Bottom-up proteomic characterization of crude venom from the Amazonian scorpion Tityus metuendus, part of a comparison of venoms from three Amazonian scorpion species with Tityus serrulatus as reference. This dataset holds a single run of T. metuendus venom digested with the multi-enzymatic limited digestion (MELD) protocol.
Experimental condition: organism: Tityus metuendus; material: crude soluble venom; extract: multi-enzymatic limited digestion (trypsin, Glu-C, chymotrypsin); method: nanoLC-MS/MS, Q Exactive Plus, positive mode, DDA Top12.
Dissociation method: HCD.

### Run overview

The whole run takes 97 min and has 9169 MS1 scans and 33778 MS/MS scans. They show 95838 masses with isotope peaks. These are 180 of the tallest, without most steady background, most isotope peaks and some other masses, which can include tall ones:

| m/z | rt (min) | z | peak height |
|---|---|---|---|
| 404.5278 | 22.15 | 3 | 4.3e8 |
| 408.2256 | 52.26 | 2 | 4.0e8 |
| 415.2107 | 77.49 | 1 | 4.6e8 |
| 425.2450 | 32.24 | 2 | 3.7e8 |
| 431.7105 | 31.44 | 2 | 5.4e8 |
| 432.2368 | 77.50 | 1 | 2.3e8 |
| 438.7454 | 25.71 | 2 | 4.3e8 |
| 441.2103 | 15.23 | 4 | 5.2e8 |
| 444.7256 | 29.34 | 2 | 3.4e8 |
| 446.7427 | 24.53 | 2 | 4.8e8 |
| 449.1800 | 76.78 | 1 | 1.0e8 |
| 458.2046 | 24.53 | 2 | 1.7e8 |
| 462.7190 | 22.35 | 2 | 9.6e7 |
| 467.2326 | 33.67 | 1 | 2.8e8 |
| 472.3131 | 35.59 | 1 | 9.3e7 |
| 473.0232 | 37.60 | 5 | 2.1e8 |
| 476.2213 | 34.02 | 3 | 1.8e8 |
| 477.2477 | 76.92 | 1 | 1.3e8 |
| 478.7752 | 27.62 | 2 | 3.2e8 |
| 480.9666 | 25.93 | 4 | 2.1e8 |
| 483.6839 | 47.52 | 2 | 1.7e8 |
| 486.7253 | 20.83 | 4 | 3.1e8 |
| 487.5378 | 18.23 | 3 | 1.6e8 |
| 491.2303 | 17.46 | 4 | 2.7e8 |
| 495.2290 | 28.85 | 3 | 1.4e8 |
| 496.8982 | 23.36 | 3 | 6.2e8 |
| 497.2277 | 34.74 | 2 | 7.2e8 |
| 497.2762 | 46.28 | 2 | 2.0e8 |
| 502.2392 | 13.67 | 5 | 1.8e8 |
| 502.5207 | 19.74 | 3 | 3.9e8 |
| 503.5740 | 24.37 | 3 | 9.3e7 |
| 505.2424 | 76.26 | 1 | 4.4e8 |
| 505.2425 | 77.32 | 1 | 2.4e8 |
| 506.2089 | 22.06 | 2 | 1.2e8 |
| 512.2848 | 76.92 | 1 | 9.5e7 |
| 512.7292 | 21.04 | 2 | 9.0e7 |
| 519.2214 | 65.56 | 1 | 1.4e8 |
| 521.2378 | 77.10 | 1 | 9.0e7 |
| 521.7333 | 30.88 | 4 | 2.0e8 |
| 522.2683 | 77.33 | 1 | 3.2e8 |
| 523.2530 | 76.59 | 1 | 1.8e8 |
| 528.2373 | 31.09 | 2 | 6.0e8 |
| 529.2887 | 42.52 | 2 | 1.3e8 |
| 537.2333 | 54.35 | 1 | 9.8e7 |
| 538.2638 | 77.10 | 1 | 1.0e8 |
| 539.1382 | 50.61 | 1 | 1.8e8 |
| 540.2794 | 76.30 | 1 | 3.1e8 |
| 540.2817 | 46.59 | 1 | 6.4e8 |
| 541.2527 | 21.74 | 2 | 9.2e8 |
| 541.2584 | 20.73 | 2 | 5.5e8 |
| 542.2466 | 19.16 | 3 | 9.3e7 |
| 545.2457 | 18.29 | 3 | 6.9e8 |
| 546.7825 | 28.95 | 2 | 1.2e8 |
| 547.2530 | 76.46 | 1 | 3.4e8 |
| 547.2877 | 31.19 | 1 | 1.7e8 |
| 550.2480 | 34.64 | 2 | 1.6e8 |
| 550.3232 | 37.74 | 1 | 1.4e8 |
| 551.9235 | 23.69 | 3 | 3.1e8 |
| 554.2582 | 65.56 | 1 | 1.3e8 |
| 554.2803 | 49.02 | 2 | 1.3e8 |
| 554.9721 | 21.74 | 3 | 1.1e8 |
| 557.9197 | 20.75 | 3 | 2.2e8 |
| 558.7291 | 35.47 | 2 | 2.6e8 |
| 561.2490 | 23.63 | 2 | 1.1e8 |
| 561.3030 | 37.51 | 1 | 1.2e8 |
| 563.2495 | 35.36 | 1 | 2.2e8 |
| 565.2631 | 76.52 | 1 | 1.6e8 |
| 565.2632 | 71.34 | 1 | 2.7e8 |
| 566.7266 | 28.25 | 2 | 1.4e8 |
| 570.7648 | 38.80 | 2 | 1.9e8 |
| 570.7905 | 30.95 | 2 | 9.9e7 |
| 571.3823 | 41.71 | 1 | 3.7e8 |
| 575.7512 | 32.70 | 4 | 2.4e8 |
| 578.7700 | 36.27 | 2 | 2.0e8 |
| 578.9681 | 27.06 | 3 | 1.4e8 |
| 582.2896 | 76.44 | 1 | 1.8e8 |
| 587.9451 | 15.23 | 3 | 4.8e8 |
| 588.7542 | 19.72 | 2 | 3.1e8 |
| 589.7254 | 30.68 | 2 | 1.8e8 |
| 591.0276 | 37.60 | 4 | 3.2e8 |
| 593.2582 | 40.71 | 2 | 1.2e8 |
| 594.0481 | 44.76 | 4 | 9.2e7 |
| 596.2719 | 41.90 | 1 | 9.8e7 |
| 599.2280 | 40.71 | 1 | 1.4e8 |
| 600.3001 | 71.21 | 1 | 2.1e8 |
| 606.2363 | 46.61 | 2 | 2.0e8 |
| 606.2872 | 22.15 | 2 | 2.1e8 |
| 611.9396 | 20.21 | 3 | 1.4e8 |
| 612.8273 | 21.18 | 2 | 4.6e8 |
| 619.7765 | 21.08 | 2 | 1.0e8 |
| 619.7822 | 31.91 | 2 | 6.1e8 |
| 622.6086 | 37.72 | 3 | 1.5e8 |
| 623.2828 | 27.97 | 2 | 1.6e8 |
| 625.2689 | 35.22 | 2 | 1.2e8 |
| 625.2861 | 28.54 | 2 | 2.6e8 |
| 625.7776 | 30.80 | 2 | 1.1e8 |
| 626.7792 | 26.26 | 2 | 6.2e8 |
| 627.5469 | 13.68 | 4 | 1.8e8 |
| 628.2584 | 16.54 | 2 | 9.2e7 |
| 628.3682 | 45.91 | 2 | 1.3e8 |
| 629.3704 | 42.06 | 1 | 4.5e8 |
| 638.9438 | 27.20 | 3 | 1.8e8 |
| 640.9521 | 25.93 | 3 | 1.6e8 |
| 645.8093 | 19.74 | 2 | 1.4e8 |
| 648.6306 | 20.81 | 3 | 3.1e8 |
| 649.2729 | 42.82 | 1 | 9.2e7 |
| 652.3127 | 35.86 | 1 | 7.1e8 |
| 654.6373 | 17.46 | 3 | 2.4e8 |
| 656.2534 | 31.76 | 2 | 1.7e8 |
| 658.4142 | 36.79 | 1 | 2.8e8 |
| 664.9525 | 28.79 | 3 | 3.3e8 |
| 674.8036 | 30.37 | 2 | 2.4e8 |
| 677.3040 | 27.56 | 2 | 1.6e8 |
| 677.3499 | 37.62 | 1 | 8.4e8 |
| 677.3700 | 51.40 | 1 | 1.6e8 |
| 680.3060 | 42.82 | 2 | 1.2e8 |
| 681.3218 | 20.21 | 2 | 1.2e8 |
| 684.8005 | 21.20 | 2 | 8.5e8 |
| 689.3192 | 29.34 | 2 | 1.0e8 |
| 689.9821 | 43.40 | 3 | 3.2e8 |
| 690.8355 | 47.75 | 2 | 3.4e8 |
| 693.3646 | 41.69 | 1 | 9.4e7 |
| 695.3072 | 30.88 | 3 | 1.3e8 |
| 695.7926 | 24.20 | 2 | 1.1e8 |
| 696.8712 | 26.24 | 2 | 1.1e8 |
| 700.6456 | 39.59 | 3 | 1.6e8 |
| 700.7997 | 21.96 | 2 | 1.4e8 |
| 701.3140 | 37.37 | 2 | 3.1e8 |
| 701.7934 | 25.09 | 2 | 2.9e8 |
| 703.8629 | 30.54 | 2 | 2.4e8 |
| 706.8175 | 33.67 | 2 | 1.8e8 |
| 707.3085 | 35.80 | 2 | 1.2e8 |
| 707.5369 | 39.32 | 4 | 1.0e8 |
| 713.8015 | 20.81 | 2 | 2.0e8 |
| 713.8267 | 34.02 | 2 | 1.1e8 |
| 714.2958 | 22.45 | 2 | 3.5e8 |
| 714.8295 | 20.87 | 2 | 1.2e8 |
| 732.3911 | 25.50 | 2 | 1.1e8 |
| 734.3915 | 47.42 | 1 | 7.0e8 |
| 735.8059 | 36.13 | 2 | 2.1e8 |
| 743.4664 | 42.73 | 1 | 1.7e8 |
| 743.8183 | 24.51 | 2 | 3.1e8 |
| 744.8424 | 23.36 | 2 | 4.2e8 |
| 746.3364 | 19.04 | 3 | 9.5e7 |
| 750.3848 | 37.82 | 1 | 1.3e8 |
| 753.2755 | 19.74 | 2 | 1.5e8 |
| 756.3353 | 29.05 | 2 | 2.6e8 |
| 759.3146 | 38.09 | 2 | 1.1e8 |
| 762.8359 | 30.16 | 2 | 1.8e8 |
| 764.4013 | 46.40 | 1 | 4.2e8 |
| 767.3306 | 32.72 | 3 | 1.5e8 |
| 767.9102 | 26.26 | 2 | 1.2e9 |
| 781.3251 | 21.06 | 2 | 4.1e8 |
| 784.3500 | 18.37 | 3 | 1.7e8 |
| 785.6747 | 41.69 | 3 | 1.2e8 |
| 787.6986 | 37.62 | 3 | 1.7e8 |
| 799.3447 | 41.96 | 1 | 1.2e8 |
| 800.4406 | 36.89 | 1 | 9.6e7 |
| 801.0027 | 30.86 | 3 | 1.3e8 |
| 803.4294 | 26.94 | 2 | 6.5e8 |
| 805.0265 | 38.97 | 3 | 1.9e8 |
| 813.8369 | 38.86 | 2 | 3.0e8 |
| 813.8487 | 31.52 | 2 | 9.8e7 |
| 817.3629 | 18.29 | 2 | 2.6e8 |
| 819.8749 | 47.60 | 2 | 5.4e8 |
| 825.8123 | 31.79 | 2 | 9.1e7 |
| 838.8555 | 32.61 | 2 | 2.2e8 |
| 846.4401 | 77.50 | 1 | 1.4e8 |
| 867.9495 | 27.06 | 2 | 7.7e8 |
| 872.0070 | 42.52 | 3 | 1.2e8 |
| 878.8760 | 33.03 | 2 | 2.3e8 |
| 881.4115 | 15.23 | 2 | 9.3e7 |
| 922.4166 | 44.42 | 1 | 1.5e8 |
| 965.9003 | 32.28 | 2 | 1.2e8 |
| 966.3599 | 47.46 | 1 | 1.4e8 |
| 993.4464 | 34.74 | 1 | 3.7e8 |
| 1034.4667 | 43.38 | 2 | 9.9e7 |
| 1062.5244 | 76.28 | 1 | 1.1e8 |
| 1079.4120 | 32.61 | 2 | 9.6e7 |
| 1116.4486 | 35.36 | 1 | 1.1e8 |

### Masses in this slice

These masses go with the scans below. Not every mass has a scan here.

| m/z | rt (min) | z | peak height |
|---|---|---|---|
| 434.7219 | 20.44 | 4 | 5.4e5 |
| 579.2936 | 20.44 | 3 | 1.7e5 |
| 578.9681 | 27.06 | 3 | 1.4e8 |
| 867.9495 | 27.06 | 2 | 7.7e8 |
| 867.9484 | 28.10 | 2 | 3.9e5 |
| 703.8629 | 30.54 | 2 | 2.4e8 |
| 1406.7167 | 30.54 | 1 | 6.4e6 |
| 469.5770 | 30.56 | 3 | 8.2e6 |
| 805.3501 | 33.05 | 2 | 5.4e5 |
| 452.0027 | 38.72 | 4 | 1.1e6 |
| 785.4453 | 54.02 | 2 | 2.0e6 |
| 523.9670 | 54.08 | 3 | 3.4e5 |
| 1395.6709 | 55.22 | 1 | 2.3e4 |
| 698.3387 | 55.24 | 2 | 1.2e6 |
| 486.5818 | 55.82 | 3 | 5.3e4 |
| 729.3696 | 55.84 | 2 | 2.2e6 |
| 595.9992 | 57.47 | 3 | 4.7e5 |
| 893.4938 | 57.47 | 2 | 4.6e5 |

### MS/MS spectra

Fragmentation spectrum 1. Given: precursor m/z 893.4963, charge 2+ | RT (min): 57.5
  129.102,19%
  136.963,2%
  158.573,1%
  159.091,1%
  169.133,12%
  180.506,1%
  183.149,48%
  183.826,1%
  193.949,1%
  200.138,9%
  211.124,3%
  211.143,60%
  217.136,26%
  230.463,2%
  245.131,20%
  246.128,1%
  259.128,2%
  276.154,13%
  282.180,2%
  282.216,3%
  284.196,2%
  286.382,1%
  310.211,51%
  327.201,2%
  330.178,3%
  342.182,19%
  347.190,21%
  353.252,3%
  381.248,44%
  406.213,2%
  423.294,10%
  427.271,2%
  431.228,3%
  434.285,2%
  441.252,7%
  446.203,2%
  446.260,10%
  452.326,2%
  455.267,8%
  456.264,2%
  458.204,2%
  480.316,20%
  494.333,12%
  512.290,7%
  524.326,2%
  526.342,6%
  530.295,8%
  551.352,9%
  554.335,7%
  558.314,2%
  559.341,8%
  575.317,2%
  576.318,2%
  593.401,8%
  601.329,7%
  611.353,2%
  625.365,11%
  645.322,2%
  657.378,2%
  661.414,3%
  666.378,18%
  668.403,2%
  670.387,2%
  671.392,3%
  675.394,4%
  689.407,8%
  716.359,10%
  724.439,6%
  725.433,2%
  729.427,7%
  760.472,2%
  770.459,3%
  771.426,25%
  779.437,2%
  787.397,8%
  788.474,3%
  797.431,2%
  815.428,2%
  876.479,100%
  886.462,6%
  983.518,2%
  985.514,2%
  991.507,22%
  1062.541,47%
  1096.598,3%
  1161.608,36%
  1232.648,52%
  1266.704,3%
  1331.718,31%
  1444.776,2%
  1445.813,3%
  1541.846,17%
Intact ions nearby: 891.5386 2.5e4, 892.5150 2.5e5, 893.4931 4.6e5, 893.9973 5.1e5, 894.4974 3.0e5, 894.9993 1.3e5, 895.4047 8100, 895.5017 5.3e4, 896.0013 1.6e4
Top candidate: IMPIVAVADPGYLVAKE (confidence 99%)
Assignments:
m/z 183.149: PI-CO internal
m/z 200.138: AK internal
m/z 211.143: PI internal
m/z 217.136: a2
m/z 245.131: b2
m/z 259.128: y2-NH3
m/z 276.154: y2
m/z 284.196: IVA internal
m/z 310.211: PIV internal
m/z 342.182: b3
m/z 347.190: y3
m/z 381.248: PIVA internal
m/z 427.271: a4
m/z 431.228: PGYL internal
m/z 441.252: MPIV internal
m/z 446.260: y4
m/z 455.267: b4
m/z 480.316: PIVAV internal
m/z 526.342: a5
m/z 530.295: PGYLV internal
m/z 551.352: PIVAVA internal
m/z 554.335: b5
m/z 559.341: y5
m/z 601.329: PGYLVA internal
m/z 625.365: b6
m/z 724.439: b7
m/z 771.426: y15^2+
m/z 876.479: y8
m/z 991.507: y9
m/z 1062.541: y10
m/z 1161.608: y11
m/z 1232.648: y12
m/z 1331.718: y13
m/z 1541.846: y15

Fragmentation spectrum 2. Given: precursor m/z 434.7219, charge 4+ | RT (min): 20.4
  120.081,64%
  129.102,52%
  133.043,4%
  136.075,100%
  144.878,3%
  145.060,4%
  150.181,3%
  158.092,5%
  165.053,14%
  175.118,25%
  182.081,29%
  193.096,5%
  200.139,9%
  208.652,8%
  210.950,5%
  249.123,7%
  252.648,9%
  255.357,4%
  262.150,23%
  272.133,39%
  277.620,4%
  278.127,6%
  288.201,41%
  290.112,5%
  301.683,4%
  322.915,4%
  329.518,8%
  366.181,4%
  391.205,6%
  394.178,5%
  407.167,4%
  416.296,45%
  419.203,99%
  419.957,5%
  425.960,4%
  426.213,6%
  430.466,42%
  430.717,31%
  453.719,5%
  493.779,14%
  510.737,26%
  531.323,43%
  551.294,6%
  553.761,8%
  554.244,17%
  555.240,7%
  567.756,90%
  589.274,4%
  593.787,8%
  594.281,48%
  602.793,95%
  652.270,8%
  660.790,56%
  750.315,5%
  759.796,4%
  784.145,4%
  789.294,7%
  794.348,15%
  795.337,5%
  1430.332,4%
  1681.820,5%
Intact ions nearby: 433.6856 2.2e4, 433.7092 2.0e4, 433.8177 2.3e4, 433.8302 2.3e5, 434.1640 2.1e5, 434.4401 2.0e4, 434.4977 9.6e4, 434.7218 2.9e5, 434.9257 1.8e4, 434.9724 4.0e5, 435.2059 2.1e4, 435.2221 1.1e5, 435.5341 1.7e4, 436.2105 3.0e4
Top candidate: RDFICDRNNADKLR (confidence 99%)
Assignments:
m/z 120.081: F immonium
m/z 158.092: y1-NH3
m/z 175.118: y1
m/z 200.139: y3-NH3^2+
m/z 208.652: y3^2+
m/z 272.133: b2
m/z 288.201: y2
m/z 301.683: y5^2+
m/z 329.518: y8^3+
m/z 391.205: a3
m/z 416.296: y3
m/z 419.203: b3
m/z 430.466: precursor-NH3^4+
m/z 430.717: precursor-NH3^4+ 13C
m/z 453.719: b7^2+
m/z 493.779: y8^2+
m/z 510.737: b8^2+
m/z 531.323: y4
m/z 551.294: y9^2+
m/z 567.756: b9^2+
m/z 593.787: y10-H2O^2+
m/z 602.793: y10^2+
m/z 652.270: b11-NH3^2+
m/z 660.790: b11^2+
m/z 750.315: b6

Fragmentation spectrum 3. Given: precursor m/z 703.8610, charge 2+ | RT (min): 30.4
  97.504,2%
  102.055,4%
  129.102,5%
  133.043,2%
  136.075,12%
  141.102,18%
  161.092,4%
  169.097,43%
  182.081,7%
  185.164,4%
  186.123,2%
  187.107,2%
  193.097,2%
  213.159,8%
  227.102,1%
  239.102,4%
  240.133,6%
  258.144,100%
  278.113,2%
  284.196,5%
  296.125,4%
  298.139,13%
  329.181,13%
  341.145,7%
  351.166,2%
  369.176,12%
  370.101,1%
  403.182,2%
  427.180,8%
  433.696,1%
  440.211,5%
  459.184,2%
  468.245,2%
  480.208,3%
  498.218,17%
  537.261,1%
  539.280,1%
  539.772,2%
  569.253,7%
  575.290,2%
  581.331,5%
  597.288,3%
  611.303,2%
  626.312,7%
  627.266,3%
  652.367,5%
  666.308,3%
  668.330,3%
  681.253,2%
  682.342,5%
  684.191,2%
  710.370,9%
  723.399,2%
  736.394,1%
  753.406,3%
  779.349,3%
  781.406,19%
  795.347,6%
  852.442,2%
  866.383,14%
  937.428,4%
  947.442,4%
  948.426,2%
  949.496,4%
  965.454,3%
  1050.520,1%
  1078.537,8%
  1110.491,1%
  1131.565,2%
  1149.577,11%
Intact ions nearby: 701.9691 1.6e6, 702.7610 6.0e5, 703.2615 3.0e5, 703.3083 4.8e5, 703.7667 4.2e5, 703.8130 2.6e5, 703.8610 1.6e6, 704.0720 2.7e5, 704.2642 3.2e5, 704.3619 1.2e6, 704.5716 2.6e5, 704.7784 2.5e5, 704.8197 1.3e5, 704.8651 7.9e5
Top candidate: VLAPAEEAPAEAPAA (confidence 99%)
Assignments:
m/z 102.055: E immonium
m/z 141.102: AP-CO internal
m/z 161.092: y2
m/z 169.097: AP internal
m/z 185.164: a2
m/z 213.159: b2
m/z 240.133: y3-H2O
m/z 258.144: y3
m/z 284.196: b3
m/z 298.139: PAE internal
m/z 329.181: y4
m/z 369.176: APAE internal
m/z 427.180: PAEE internal
m/z 440.211: y5-H2O
m/z 498.218: PAEEA internal
m/z 537.261: PAEAPA internal
m/z 581.331: b6
m/z 626.312: y7
m/z 710.370: b7
m/z 753.406: a8
m/z 781.406: b8
m/z 937.428: y10-H2O
m/z 949.496: b10
m/z 1078.537: b11
m/z 1131.565: b12-H2O
m/z 1149.577: b12

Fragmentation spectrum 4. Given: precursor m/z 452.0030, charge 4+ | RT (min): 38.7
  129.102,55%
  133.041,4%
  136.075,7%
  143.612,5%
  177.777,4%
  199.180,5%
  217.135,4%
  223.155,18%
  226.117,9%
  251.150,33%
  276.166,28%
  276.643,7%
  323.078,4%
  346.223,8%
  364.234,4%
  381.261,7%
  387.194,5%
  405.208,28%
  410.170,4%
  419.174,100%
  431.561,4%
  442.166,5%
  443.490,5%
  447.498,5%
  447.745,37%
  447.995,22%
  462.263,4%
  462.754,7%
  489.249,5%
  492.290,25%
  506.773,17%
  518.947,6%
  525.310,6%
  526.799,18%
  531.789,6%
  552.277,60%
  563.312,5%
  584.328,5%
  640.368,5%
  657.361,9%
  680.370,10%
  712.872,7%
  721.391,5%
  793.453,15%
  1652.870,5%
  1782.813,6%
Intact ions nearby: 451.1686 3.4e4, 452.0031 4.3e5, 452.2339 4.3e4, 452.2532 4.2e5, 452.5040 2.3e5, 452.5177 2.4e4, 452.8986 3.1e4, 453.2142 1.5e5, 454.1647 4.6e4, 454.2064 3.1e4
Top candidate: HLLQFNKMIKFETR (confidence 50%) or HLLQFNKMLKFETR (confidence 50%)
These differ only by I and L, which have the same mass.
Assignments (best match):
m/z 223.155: a2
m/z 251.150: b2
m/z 276.166: y2
m/z 276.643: y4^2+
m/z 346.223: b3-H2O
m/z 364.234: b3
m/z 387.194: y3-H2O
m/z 405.208: y3
m/z 447.498: precursor-H2O^4+
m/z 447.745: precursor-NH3^4+
m/z 447.995: precursor-NH3^4+ 13C
m/z 462.754: y7^2+
m/z 492.290: b4
m/z 506.773: b8^2+
m/z 518.947: y12^3+
m/z 526.799: y8^2+
m/z 552.277: y4
m/z 563.312: b9^2+
m/z 657.361: y10^2+
m/z 680.370: y5
m/z 712.872: y11-NH3^2+
m/z 721.391: y11^2+
m/z 793.453: y6

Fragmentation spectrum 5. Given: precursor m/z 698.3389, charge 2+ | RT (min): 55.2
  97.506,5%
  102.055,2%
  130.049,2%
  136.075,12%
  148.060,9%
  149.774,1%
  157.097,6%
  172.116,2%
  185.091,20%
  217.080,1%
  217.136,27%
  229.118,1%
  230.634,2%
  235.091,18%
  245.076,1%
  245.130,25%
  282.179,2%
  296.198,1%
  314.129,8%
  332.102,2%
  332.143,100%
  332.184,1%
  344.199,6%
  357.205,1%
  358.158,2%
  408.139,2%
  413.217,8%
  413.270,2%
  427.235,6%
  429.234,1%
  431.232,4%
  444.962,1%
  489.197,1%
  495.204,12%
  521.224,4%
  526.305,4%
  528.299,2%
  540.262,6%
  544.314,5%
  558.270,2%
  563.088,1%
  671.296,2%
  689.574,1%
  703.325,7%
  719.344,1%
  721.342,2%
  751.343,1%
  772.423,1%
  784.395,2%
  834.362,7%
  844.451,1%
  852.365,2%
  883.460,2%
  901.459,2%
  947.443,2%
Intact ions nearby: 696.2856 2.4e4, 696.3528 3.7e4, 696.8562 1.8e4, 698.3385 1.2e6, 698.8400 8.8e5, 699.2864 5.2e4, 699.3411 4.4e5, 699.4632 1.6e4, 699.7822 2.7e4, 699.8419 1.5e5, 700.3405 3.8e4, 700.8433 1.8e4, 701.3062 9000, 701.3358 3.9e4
Top candidate: MLVSILDEYPSE (confidence 99%)
Assignments:
m/z 102.055: E immonium
m/z 130.049: y1-H2O
m/z 136.075: Y immonium
m/z 148.060: y1
m/z 157.097: PS-CO internal
m/z 185.091: PS internal
m/z 217.080: y2-H2O
m/z 217.136: a2
m/z 229.118: LD internal
m/z 235.091: y2
m/z 245.076: DE internal
m/z 245.130: b2
m/z 332.143: y3
m/z 344.199: b3
m/z 358.158: LDE internal
m/z 408.139: DEY internal
m/z 413.217: b4-H2O
m/z 429.234: SILD internal
m/z 431.232: b4
m/z 495.204: y4
m/z 521.224: LDEY internal
m/z 526.305: b5-H2O
m/z 544.314: b5
m/z 772.423: b7
m/z 852.365: y7
m/z 883.460: b8-H2O
m/z 901.459: b8

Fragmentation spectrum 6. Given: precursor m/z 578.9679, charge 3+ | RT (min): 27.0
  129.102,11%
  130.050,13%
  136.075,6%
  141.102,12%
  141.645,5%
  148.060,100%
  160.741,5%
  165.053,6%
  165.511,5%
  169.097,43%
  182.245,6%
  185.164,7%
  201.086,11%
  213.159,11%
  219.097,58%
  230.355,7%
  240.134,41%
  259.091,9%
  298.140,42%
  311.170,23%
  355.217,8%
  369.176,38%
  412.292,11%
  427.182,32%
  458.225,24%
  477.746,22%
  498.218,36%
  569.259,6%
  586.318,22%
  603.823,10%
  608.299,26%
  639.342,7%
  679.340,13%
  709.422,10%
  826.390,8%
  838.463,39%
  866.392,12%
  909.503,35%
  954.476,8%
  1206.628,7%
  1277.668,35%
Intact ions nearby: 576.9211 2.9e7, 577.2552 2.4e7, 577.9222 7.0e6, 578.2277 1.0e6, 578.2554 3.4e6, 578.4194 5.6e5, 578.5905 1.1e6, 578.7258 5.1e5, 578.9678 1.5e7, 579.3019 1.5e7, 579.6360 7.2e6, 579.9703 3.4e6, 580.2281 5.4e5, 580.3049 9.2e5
Top candidate: KVLAPAEEAPAEAPAAAE (confidence 90%)
Assignments:
m/z 130.050: y1-H2O
m/z 141.102: AP-CO internal
m/z 148.060: y1
m/z 169.097: AP internal
m/z 185.164: VL-CO internal
m/z 201.086: y2-H2O
m/z 213.159: VL internal
m/z 219.097: y2
m/z 240.134: APA internal
m/z 259.091: EE internal
m/z 298.140: PAE internal
m/z 311.170: APAA internal
m/z 355.217: b7^2+
m/z 369.176: APAE internal
m/z 412.292: b4
m/z 427.182: PAEE internal
m/z 458.225: y5
m/z 498.218: PAEEA internal
m/z 603.823: b12^2+
m/z 639.342: b13^2+
m/z 709.422: b7
m/z 826.390: y9
m/z 838.463: b8
m/z 909.503: b9
m/z 1206.628: b12
m/z 1277.668: b13

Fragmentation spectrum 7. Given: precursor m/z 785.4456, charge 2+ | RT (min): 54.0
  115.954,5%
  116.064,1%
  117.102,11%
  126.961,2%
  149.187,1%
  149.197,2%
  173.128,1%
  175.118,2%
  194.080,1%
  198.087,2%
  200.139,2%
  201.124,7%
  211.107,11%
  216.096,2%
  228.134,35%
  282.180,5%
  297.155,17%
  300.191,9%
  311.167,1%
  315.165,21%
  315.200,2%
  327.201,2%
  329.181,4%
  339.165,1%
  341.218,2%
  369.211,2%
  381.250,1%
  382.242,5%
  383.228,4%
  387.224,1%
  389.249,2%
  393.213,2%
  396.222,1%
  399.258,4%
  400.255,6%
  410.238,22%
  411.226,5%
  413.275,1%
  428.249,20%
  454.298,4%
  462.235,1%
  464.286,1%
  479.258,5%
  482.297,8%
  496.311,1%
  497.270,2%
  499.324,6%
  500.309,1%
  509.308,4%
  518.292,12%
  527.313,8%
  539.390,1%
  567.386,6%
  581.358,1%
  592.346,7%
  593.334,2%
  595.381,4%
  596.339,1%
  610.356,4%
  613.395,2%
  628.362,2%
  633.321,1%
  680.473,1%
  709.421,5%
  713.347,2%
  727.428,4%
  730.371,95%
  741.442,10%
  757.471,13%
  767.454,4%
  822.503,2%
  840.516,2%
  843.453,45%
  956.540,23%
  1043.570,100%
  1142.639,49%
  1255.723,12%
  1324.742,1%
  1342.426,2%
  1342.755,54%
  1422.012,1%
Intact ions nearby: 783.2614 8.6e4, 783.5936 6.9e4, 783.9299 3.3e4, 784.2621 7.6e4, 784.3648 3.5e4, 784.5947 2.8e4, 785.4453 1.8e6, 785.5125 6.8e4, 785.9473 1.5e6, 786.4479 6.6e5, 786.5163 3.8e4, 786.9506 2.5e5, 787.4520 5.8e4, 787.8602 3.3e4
Top candidate: VQSLVSLIPDETLR (confidence 99%)
Assignments:
m/z 173.128: SL-CO internal
m/z 175.118: y1
m/z 198.087: QS-H2O internal
m/z 200.139: a2
m/z 201.124: SL internal
m/z 211.107: b2-NH3
m/z 216.096: QS internal
m/z 228.134: b2
m/z 282.180: SLV-H2O internal
m/z 297.155: b3-H2O
m/z 300.191: SLV internal
m/z 315.165: b3
m/z 329.181: QSL internal
m/z 387.224: SLVS internal
m/z 389.249: y3
m/z 400.255: a4
m/z 410.238: b4-H2O
m/z 411.226: b4-NH3
m/z 413.275: LVSL internal
m/z 428.249: b4
m/z 499.324: a5
m/z 509.308: b5-H2O
m/z 518.292: y4
m/z 527.313: b5
m/z 596.339: b6-H2O
m/z 628.362: y11^2+
m/z 633.321: y5
m/z 709.421: b7-H2O
m/z 713.347: y6-NH3
m/z 727.428: b7
m/z 730.371: y6
m/z 822.503: b8-H2O
m/z 840.516: b8
m/z 843.453: y7
m/z 956.540: y8
m/z 1043.570: y9
m/z 1142.639: y10
m/z 1255.723: y11
m/z 1324.742: y12-H2O
m/z 1342.755: y12

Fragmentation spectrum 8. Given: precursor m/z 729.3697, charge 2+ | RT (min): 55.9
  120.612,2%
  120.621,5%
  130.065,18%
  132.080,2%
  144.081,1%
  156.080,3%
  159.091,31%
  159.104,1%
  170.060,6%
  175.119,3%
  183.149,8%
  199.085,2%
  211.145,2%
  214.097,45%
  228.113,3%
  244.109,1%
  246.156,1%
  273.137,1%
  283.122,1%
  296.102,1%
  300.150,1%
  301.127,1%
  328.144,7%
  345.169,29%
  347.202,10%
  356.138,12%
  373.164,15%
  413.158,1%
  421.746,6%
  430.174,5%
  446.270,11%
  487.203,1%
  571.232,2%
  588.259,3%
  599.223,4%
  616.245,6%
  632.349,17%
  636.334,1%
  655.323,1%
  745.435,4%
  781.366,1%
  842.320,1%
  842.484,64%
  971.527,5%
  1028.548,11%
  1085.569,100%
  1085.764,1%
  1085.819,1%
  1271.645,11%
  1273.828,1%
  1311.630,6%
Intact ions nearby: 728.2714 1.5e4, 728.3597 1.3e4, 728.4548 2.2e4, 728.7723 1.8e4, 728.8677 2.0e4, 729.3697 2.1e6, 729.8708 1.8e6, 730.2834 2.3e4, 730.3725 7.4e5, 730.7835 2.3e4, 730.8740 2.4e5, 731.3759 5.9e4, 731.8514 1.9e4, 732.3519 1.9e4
Top candidate: WWGGEPIWVTAR (confidence 99%)
Assignments:
m/z 159.091: W immonium
m/z 175.119: y1
m/z 183.149: PI-CO internal
m/z 211.145: PI internal
m/z 244.109: WG internal
m/z 246.156: y2
m/z 301.127: WGG internal
m/z 345.169: a2
m/z 347.202: y3
m/z 373.164: b2
m/z 421.746: y7^2+
m/z 446.270: y4
m/z 487.203: b4
m/z 616.245: b5
m/z 632.349: y5
m/z 745.435: y6
m/z 842.484: y7
m/z 971.527: y8
m/z 1028.548: y9
m/z 1085.569: y10
m/z 1271.645: y11

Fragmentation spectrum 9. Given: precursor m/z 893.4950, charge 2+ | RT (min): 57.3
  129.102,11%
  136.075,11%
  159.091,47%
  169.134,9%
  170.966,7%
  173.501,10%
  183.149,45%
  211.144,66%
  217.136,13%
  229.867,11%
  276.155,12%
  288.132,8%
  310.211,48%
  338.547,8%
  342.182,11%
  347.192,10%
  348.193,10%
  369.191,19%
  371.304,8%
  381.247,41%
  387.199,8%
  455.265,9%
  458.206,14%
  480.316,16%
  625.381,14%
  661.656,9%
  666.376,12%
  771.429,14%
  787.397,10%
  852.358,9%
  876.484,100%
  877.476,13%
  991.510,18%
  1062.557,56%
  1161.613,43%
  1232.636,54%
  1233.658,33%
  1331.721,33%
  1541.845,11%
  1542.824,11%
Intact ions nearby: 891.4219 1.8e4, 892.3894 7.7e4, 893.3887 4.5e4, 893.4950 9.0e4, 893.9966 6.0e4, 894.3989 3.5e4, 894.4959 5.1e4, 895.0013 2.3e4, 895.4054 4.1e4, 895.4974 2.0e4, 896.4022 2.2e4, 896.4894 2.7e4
The same precursor as scan 1 and at about the same time. Shared peaks include that scan's y8, y9, y10, y11, y12, y13, y15 and y15^2+.
Top candidate: IMPIVAVADPGYLVAKE (confidence 99%)
Assignments:
m/z 136.075: Y immonium
m/z 183.149: PI-CO internal
m/z 211.144: PI internal
m/z 217.136: a2
m/z 276.155: y2
m/z 310.211: PIV internal
m/z 342.182: b3
m/z 347.192: y3
m/z 381.247: PIVA internal
m/z 455.265: b4
m/z 480.316: PIVAV internal
m/z 625.381: b6
m/z 666.376: y13^2+
m/z 771.429: y15^2+
m/z 876.484: y8
m/z 991.510: y9
m/z 1062.557: y10
m/z 1161.613: y11
m/z 1232.636: y12
m/z 1331.721: y13
m/z 1541.845: y15

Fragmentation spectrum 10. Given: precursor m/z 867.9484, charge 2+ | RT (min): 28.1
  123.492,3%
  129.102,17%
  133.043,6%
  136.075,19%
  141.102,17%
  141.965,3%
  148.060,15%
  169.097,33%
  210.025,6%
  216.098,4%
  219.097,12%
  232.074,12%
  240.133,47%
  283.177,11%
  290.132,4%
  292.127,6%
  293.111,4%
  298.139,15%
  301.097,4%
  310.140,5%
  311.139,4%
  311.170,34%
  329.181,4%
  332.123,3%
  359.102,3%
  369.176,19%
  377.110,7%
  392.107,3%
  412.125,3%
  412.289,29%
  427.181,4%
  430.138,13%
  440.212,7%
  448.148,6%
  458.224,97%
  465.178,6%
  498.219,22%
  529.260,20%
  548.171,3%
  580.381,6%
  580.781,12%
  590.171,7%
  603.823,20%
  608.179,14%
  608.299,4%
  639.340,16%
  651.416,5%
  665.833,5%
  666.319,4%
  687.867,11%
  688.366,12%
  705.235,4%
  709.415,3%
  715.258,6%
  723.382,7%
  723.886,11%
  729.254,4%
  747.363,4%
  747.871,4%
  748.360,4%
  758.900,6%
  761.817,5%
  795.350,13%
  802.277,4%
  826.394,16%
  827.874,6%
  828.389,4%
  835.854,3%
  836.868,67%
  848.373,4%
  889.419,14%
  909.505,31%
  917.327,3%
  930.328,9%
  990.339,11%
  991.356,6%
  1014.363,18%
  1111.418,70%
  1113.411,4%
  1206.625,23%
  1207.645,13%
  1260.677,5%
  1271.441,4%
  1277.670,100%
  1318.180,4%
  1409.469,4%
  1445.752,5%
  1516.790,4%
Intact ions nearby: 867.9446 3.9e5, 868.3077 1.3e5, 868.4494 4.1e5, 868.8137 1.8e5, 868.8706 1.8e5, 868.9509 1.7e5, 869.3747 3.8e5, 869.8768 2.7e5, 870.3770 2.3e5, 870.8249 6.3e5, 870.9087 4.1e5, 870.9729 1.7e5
The same neutral mass as scan 6, at another charge. The peaks in common include that scan's b12, b12^2+, b13, b13^2+, y1, y2, y5 and y9.
Top candidate: KVLAPAEEAPAEAPAAAE (confidence 99%)
Assignments:
m/z 148.060: y1
m/z 219.097: y2
m/z 240.133: APA internal
m/z 290.132: y3
m/z 298.139: PAE internal
m/z 311.170: APAA internal
m/z 369.176: APAE internal
m/z 412.289: b4
m/z 427.181: PAEE internal
m/z 440.212: y5-H2O
m/z 458.224: y5
m/z 498.219: PAEEA internal
m/z 529.260: y6
m/z 580.381: b6
m/z 603.823: b12^2+
m/z 639.340: b13^2+
m/z 687.867: b14^2+
m/z 688.366: b14^2+ 13C
m/z 709.415: b7
m/z 723.382: b15^2+
m/z 723.886: b15^2+ 13C
m/z 758.900: b16^2+
m/z 826.394: y9
m/z 909.505: b9
m/z 1206.625: b12
m/z 1277.670: b13
m/z 1445.752: b15
m/z 1516.790: b16

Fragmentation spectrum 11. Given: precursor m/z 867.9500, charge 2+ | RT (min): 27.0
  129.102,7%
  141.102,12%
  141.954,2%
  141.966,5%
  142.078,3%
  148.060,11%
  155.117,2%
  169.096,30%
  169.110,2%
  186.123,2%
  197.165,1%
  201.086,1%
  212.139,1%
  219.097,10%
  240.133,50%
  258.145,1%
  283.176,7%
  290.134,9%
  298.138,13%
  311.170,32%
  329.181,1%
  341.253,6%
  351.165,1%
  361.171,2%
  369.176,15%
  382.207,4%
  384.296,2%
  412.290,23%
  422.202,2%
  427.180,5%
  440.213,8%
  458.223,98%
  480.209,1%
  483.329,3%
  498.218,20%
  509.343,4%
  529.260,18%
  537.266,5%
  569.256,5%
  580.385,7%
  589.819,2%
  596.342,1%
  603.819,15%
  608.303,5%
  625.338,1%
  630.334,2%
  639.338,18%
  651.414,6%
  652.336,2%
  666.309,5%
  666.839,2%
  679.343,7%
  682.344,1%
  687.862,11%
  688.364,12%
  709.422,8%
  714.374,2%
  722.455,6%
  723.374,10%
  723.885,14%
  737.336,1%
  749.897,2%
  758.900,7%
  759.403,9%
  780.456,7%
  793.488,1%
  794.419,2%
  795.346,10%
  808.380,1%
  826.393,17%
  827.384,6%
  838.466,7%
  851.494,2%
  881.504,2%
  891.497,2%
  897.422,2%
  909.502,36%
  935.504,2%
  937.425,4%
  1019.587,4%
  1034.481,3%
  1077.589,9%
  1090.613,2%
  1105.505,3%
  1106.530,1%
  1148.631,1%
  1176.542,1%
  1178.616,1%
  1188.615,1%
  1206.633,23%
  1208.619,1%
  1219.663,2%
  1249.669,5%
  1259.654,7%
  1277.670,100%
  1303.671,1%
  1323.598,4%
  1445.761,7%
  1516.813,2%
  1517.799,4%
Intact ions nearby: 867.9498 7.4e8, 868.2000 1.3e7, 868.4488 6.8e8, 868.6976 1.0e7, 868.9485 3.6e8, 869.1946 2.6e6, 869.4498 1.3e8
The same precursor as scan 10. Shared peaks include that scan's b15, b16^2+, y1, y2, y3, y5, y6 and y9.
Top candidate: KVLAPAEEAPAEAPAAAE (confidence 99%)
Assignments:
m/z 141.102: AP-CO internal
m/z 148.060: y1
m/z 169.096: AP internal
m/z 201.086: y2-H2O
m/z 219.097: y2
m/z 240.133: APA internal
m/z 290.134: y3
m/z 298.138: PAE internal
m/z 311.170: APAA internal
m/z 341.253: b3
m/z 361.171: y4
m/z 369.176: APAE internal
m/z 384.296: a4
m/z 412.290: b4
m/z 427.180: PAEE internal
m/z 440.213: y5-H2O
m/z 458.223: y5
m/z 498.218: PAEEA internal
m/z 509.343: b5
m/z 529.260: y6
m/z 537.266: PAEAPA internal
m/z 580.385: b6
m/z 603.819: b12^2+
m/z 630.334: b13-H2O^2+
m/z 639.338: b13^2+
m/z 687.862: b14^2+
m/z 688.364: b14^2+ 13C
m/z 709.422: b7
m/z 714.374: b15-H2O^2+
m/z 749.897: b16-H2O^2+
m/z 758.900: b16^2+
m/z 759.403: b16^2+ 13C
m/z 794.419: b17^2+
m/z 808.380: y9-H2O
m/z 826.393: y9
m/z 838.466: b8
m/z 881.504: a9
m/z 891.497: b9-H2O
m/z 897.422: y10
m/z 909.502: b9
m/z 1077.589: b11
m/z 1188.615: b12-H2O
m/z 1206.633: b12
m/z 1249.669: a13
m/z 1259.654: b13-H2O
m/z 1277.670: b13
m/z 1323.598: y14
m/z 1445.761: b15

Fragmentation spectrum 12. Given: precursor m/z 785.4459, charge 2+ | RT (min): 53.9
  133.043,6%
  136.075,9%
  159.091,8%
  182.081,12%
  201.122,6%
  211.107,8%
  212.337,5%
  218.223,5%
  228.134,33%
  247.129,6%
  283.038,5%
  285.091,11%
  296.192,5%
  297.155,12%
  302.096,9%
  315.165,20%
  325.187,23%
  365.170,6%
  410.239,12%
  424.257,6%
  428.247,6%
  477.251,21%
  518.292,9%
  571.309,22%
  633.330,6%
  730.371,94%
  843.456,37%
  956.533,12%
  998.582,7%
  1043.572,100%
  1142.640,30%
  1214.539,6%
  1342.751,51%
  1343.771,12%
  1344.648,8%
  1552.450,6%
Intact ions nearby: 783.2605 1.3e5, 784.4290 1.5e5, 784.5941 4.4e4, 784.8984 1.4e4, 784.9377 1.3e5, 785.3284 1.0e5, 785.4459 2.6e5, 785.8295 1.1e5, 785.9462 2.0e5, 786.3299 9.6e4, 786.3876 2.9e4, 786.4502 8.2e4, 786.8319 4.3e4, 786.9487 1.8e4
The same precursor as scan 7 and at about the same time. The peaks in common include that scan's b4, y4, y6, y7, y8, y9, y10 and y12.
Top candidate: VQSLVSLIPDETLR (confidence 99%)
Assignments:
m/z 201.122: SL internal
m/z 211.107: b2-NH3
m/z 228.134: b2
m/z 297.155: b3-H2O
m/z 315.165: b3
m/z 410.239: b4-H2O
m/z 428.247: b4
m/z 518.292: y4
m/z 730.371: y6
m/z 843.456: y7
m/z 956.533: y8
m/z 1043.572: y9
m/z 1142.640: y10
m/z 1342.751: y12

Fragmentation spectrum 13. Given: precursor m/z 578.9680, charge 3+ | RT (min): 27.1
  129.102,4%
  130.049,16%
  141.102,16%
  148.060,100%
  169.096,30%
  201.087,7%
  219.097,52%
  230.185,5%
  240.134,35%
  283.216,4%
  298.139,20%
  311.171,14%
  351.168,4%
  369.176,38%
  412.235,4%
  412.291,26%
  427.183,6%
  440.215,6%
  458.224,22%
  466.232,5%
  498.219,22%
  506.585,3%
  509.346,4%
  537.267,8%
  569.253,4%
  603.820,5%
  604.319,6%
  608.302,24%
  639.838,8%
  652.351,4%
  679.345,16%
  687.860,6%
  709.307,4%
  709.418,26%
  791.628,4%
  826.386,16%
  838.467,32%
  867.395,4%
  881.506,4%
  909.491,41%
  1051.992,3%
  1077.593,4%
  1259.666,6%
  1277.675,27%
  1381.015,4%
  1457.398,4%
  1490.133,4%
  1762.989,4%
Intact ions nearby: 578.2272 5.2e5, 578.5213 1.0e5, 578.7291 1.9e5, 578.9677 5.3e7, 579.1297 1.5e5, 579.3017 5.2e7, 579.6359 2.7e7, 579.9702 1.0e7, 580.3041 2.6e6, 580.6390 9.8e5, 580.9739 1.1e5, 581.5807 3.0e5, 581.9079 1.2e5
Same neutral mass as scan 10, in a different charge state. Recurring here: that scan's b9, b12^2+, b13, b14^2+, y1, y2, y5 and y9.
Top candidate: KVLAPAEEAPAEAPAAAE (confidence 99%)
Assignments:
m/z 130.049: y1-H2O
m/z 141.102: AP-CO internal
m/z 148.060: y1
m/z 169.096: AP internal
m/z 201.087: y2-H2O
m/z 219.097: y2
m/z 240.134: APA internal
m/z 298.139: PAE internal
m/z 311.171: APAA internal
m/z 369.176: APAE internal
m/z 412.291: b4
m/z 427.183: PAEE internal
m/z 440.215: y5-H2O
m/z 458.224: y5
m/z 498.219: PAEEA internal
m/z 509.346: b5
m/z 537.267: PAEAPA internal
m/z 603.820: b12^2+
m/z 604.319: b12^2+ 13C
m/z 679.345: b14-NH3^2+
m/z 687.860: b14^2+
m/z 709.418: b7
m/z 826.386: y9
m/z 838.467: b8
m/z 881.506: a9
m/z 909.491: b9
m/z 1077.593: b11
m/z 1259.666: b13-H2O
m/z 1277.675: b13

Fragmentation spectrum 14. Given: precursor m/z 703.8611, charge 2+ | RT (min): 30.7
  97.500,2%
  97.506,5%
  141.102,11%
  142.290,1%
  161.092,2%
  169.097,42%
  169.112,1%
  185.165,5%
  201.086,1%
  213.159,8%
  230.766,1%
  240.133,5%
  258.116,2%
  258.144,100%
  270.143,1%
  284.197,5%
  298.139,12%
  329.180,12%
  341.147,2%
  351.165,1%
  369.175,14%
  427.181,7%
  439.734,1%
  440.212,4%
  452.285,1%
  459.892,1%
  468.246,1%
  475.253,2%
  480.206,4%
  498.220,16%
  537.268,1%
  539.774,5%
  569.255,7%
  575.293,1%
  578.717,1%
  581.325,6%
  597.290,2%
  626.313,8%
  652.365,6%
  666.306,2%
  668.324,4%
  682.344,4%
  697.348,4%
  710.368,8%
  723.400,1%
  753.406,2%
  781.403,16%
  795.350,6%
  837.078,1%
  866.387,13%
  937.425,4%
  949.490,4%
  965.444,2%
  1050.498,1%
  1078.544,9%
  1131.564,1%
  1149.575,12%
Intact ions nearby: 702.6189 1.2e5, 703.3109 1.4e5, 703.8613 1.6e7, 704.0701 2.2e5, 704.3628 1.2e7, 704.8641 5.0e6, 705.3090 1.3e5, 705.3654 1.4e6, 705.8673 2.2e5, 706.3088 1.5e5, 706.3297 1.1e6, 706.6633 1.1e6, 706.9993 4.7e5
The same precursor as scan 3 and at about the same time. Recurring here: scan 3's b8, b10, b11, b12, y2, y3, y4 and y7.
Top candidate: VLAPAEEAPAEAPAA (confidence 99%)
Assignments:
m/z 141.102: AP-CO internal
m/z 161.092: y2
m/z 169.097: AP internal
m/z 185.165: a2
m/z 201.086: AE internal
m/z 213.159: b2
m/z 240.133: y3-H2O
m/z 258.144: y3
m/z 284.197: b3
m/z 298.139: PAE internal
m/z 329.180: y4
m/z 369.175: APAE internal
m/z 427.181: PAEE internal
m/z 440.212: y5-H2O
m/z 452.285: b5
m/z 498.220: PAEEA internal
m/z 537.268: PAEAPA internal
m/z 581.325: b6
m/z 626.313: y7
m/z 697.348: y8
m/z 710.368: b7
m/z 753.406: a8
m/z 781.403: b8
m/z 937.425: y10-H2O
m/z 949.490: b10
m/z 1078.544: b11
m/z 1131.564: b12-H2O
m/z 1149.575: b12

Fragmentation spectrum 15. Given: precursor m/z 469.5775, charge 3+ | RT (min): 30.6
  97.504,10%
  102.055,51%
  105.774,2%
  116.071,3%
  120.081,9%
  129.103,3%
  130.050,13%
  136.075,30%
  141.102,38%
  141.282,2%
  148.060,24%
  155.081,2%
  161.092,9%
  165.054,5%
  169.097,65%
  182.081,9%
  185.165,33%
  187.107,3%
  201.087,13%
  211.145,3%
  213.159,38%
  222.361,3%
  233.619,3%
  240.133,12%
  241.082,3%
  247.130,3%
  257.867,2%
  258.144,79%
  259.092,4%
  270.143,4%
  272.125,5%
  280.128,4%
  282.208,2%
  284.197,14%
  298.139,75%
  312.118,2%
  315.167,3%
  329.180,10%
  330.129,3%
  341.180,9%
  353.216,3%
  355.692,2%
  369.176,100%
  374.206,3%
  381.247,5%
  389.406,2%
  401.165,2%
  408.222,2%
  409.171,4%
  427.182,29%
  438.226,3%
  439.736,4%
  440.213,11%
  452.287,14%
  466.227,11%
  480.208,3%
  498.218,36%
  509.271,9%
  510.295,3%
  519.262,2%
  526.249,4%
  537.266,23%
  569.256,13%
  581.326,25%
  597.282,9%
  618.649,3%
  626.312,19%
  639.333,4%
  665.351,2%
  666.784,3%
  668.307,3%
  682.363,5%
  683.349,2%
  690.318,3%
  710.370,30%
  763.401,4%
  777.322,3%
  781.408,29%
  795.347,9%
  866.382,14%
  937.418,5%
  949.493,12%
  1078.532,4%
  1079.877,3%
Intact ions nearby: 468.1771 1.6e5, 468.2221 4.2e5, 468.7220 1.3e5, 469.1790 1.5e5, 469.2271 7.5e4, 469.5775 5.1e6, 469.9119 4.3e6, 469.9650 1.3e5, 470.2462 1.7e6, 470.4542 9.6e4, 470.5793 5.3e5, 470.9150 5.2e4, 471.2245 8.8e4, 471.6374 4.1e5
The same neutral mass as scan 14, at another charge and at about the same time. The peaks in common include scan 14's b7, b8, b10, b11, y2, y3, y4 and y7.
Top candidate: VLAPAEEAPAEAPAA (confidence 99%)
Assignments:
m/z 102.055: E immonium
m/z 161.092: y2
m/z 185.165: a2
m/z 213.159: b2
m/z 240.133: y3-H2O
m/z 258.144: y3
m/z 272.125: AEA internal
m/z 280.128: PAE-H2O internal
m/z 284.197: b3
m/z 298.139: PAE internal
m/z 312.118: AEE-H2O internal
m/z 329.180: y4
m/z 330.129: AEE internal
m/z 353.216: LAPA internal
m/z 369.176: APAE internal
m/z 381.247: b4
m/z 401.165: AEEA internal
m/z 427.182: PAEE internal
m/z 440.213: y5-H2O
m/z 452.287: b5
m/z 466.227: PAEAP internal
m/z 498.218: PAEEA internal
m/z 537.266: PAEAPA internal
m/z 581.326: b6
m/z 626.312: y7
m/z 710.370: b7
m/z 763.401: b8-H2O
m/z 781.408: b8
m/z 937.418: y10-H2O
m/z 949.493: b10
m/z 1078.532: b11

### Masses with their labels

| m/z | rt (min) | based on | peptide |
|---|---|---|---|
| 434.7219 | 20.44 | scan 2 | RDFICDRNNADKLR |
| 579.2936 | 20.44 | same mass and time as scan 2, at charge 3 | RDFICDRNNADKLR |
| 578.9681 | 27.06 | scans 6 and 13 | KVLAPAEEAPAEAPAAAE |
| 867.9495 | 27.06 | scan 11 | KVLAPAEEAPAEAPAAAE |
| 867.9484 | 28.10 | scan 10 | KVLAPAEEAPAEAPAAAE |
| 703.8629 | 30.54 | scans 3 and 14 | VLAPAEEAPAEAPAA |
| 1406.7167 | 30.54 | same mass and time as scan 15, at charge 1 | VLAPAEEAPAEAPAA |
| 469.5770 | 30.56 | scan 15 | VLAPAEEAPAEAPAA |
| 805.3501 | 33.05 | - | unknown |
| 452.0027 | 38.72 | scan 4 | HLLQFNKMIKFETR (I or L uncertain) |
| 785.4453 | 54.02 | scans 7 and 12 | VQSLVSLIPDETLR |
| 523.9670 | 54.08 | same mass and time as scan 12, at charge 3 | VQSLVSLIPDETLR |
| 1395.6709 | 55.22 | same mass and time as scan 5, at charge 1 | MLVSILDEYPSE |
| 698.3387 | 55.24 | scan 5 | MLVSILDEYPSE |
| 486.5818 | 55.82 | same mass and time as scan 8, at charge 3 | WWGGEPIWVTAR |
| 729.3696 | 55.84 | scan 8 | WWGGEPIWVTAR |
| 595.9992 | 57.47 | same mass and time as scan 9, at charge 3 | IMPIVAVADPGYLVAKE |
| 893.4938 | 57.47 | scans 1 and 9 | IMPIVAVADPGYLVAKE |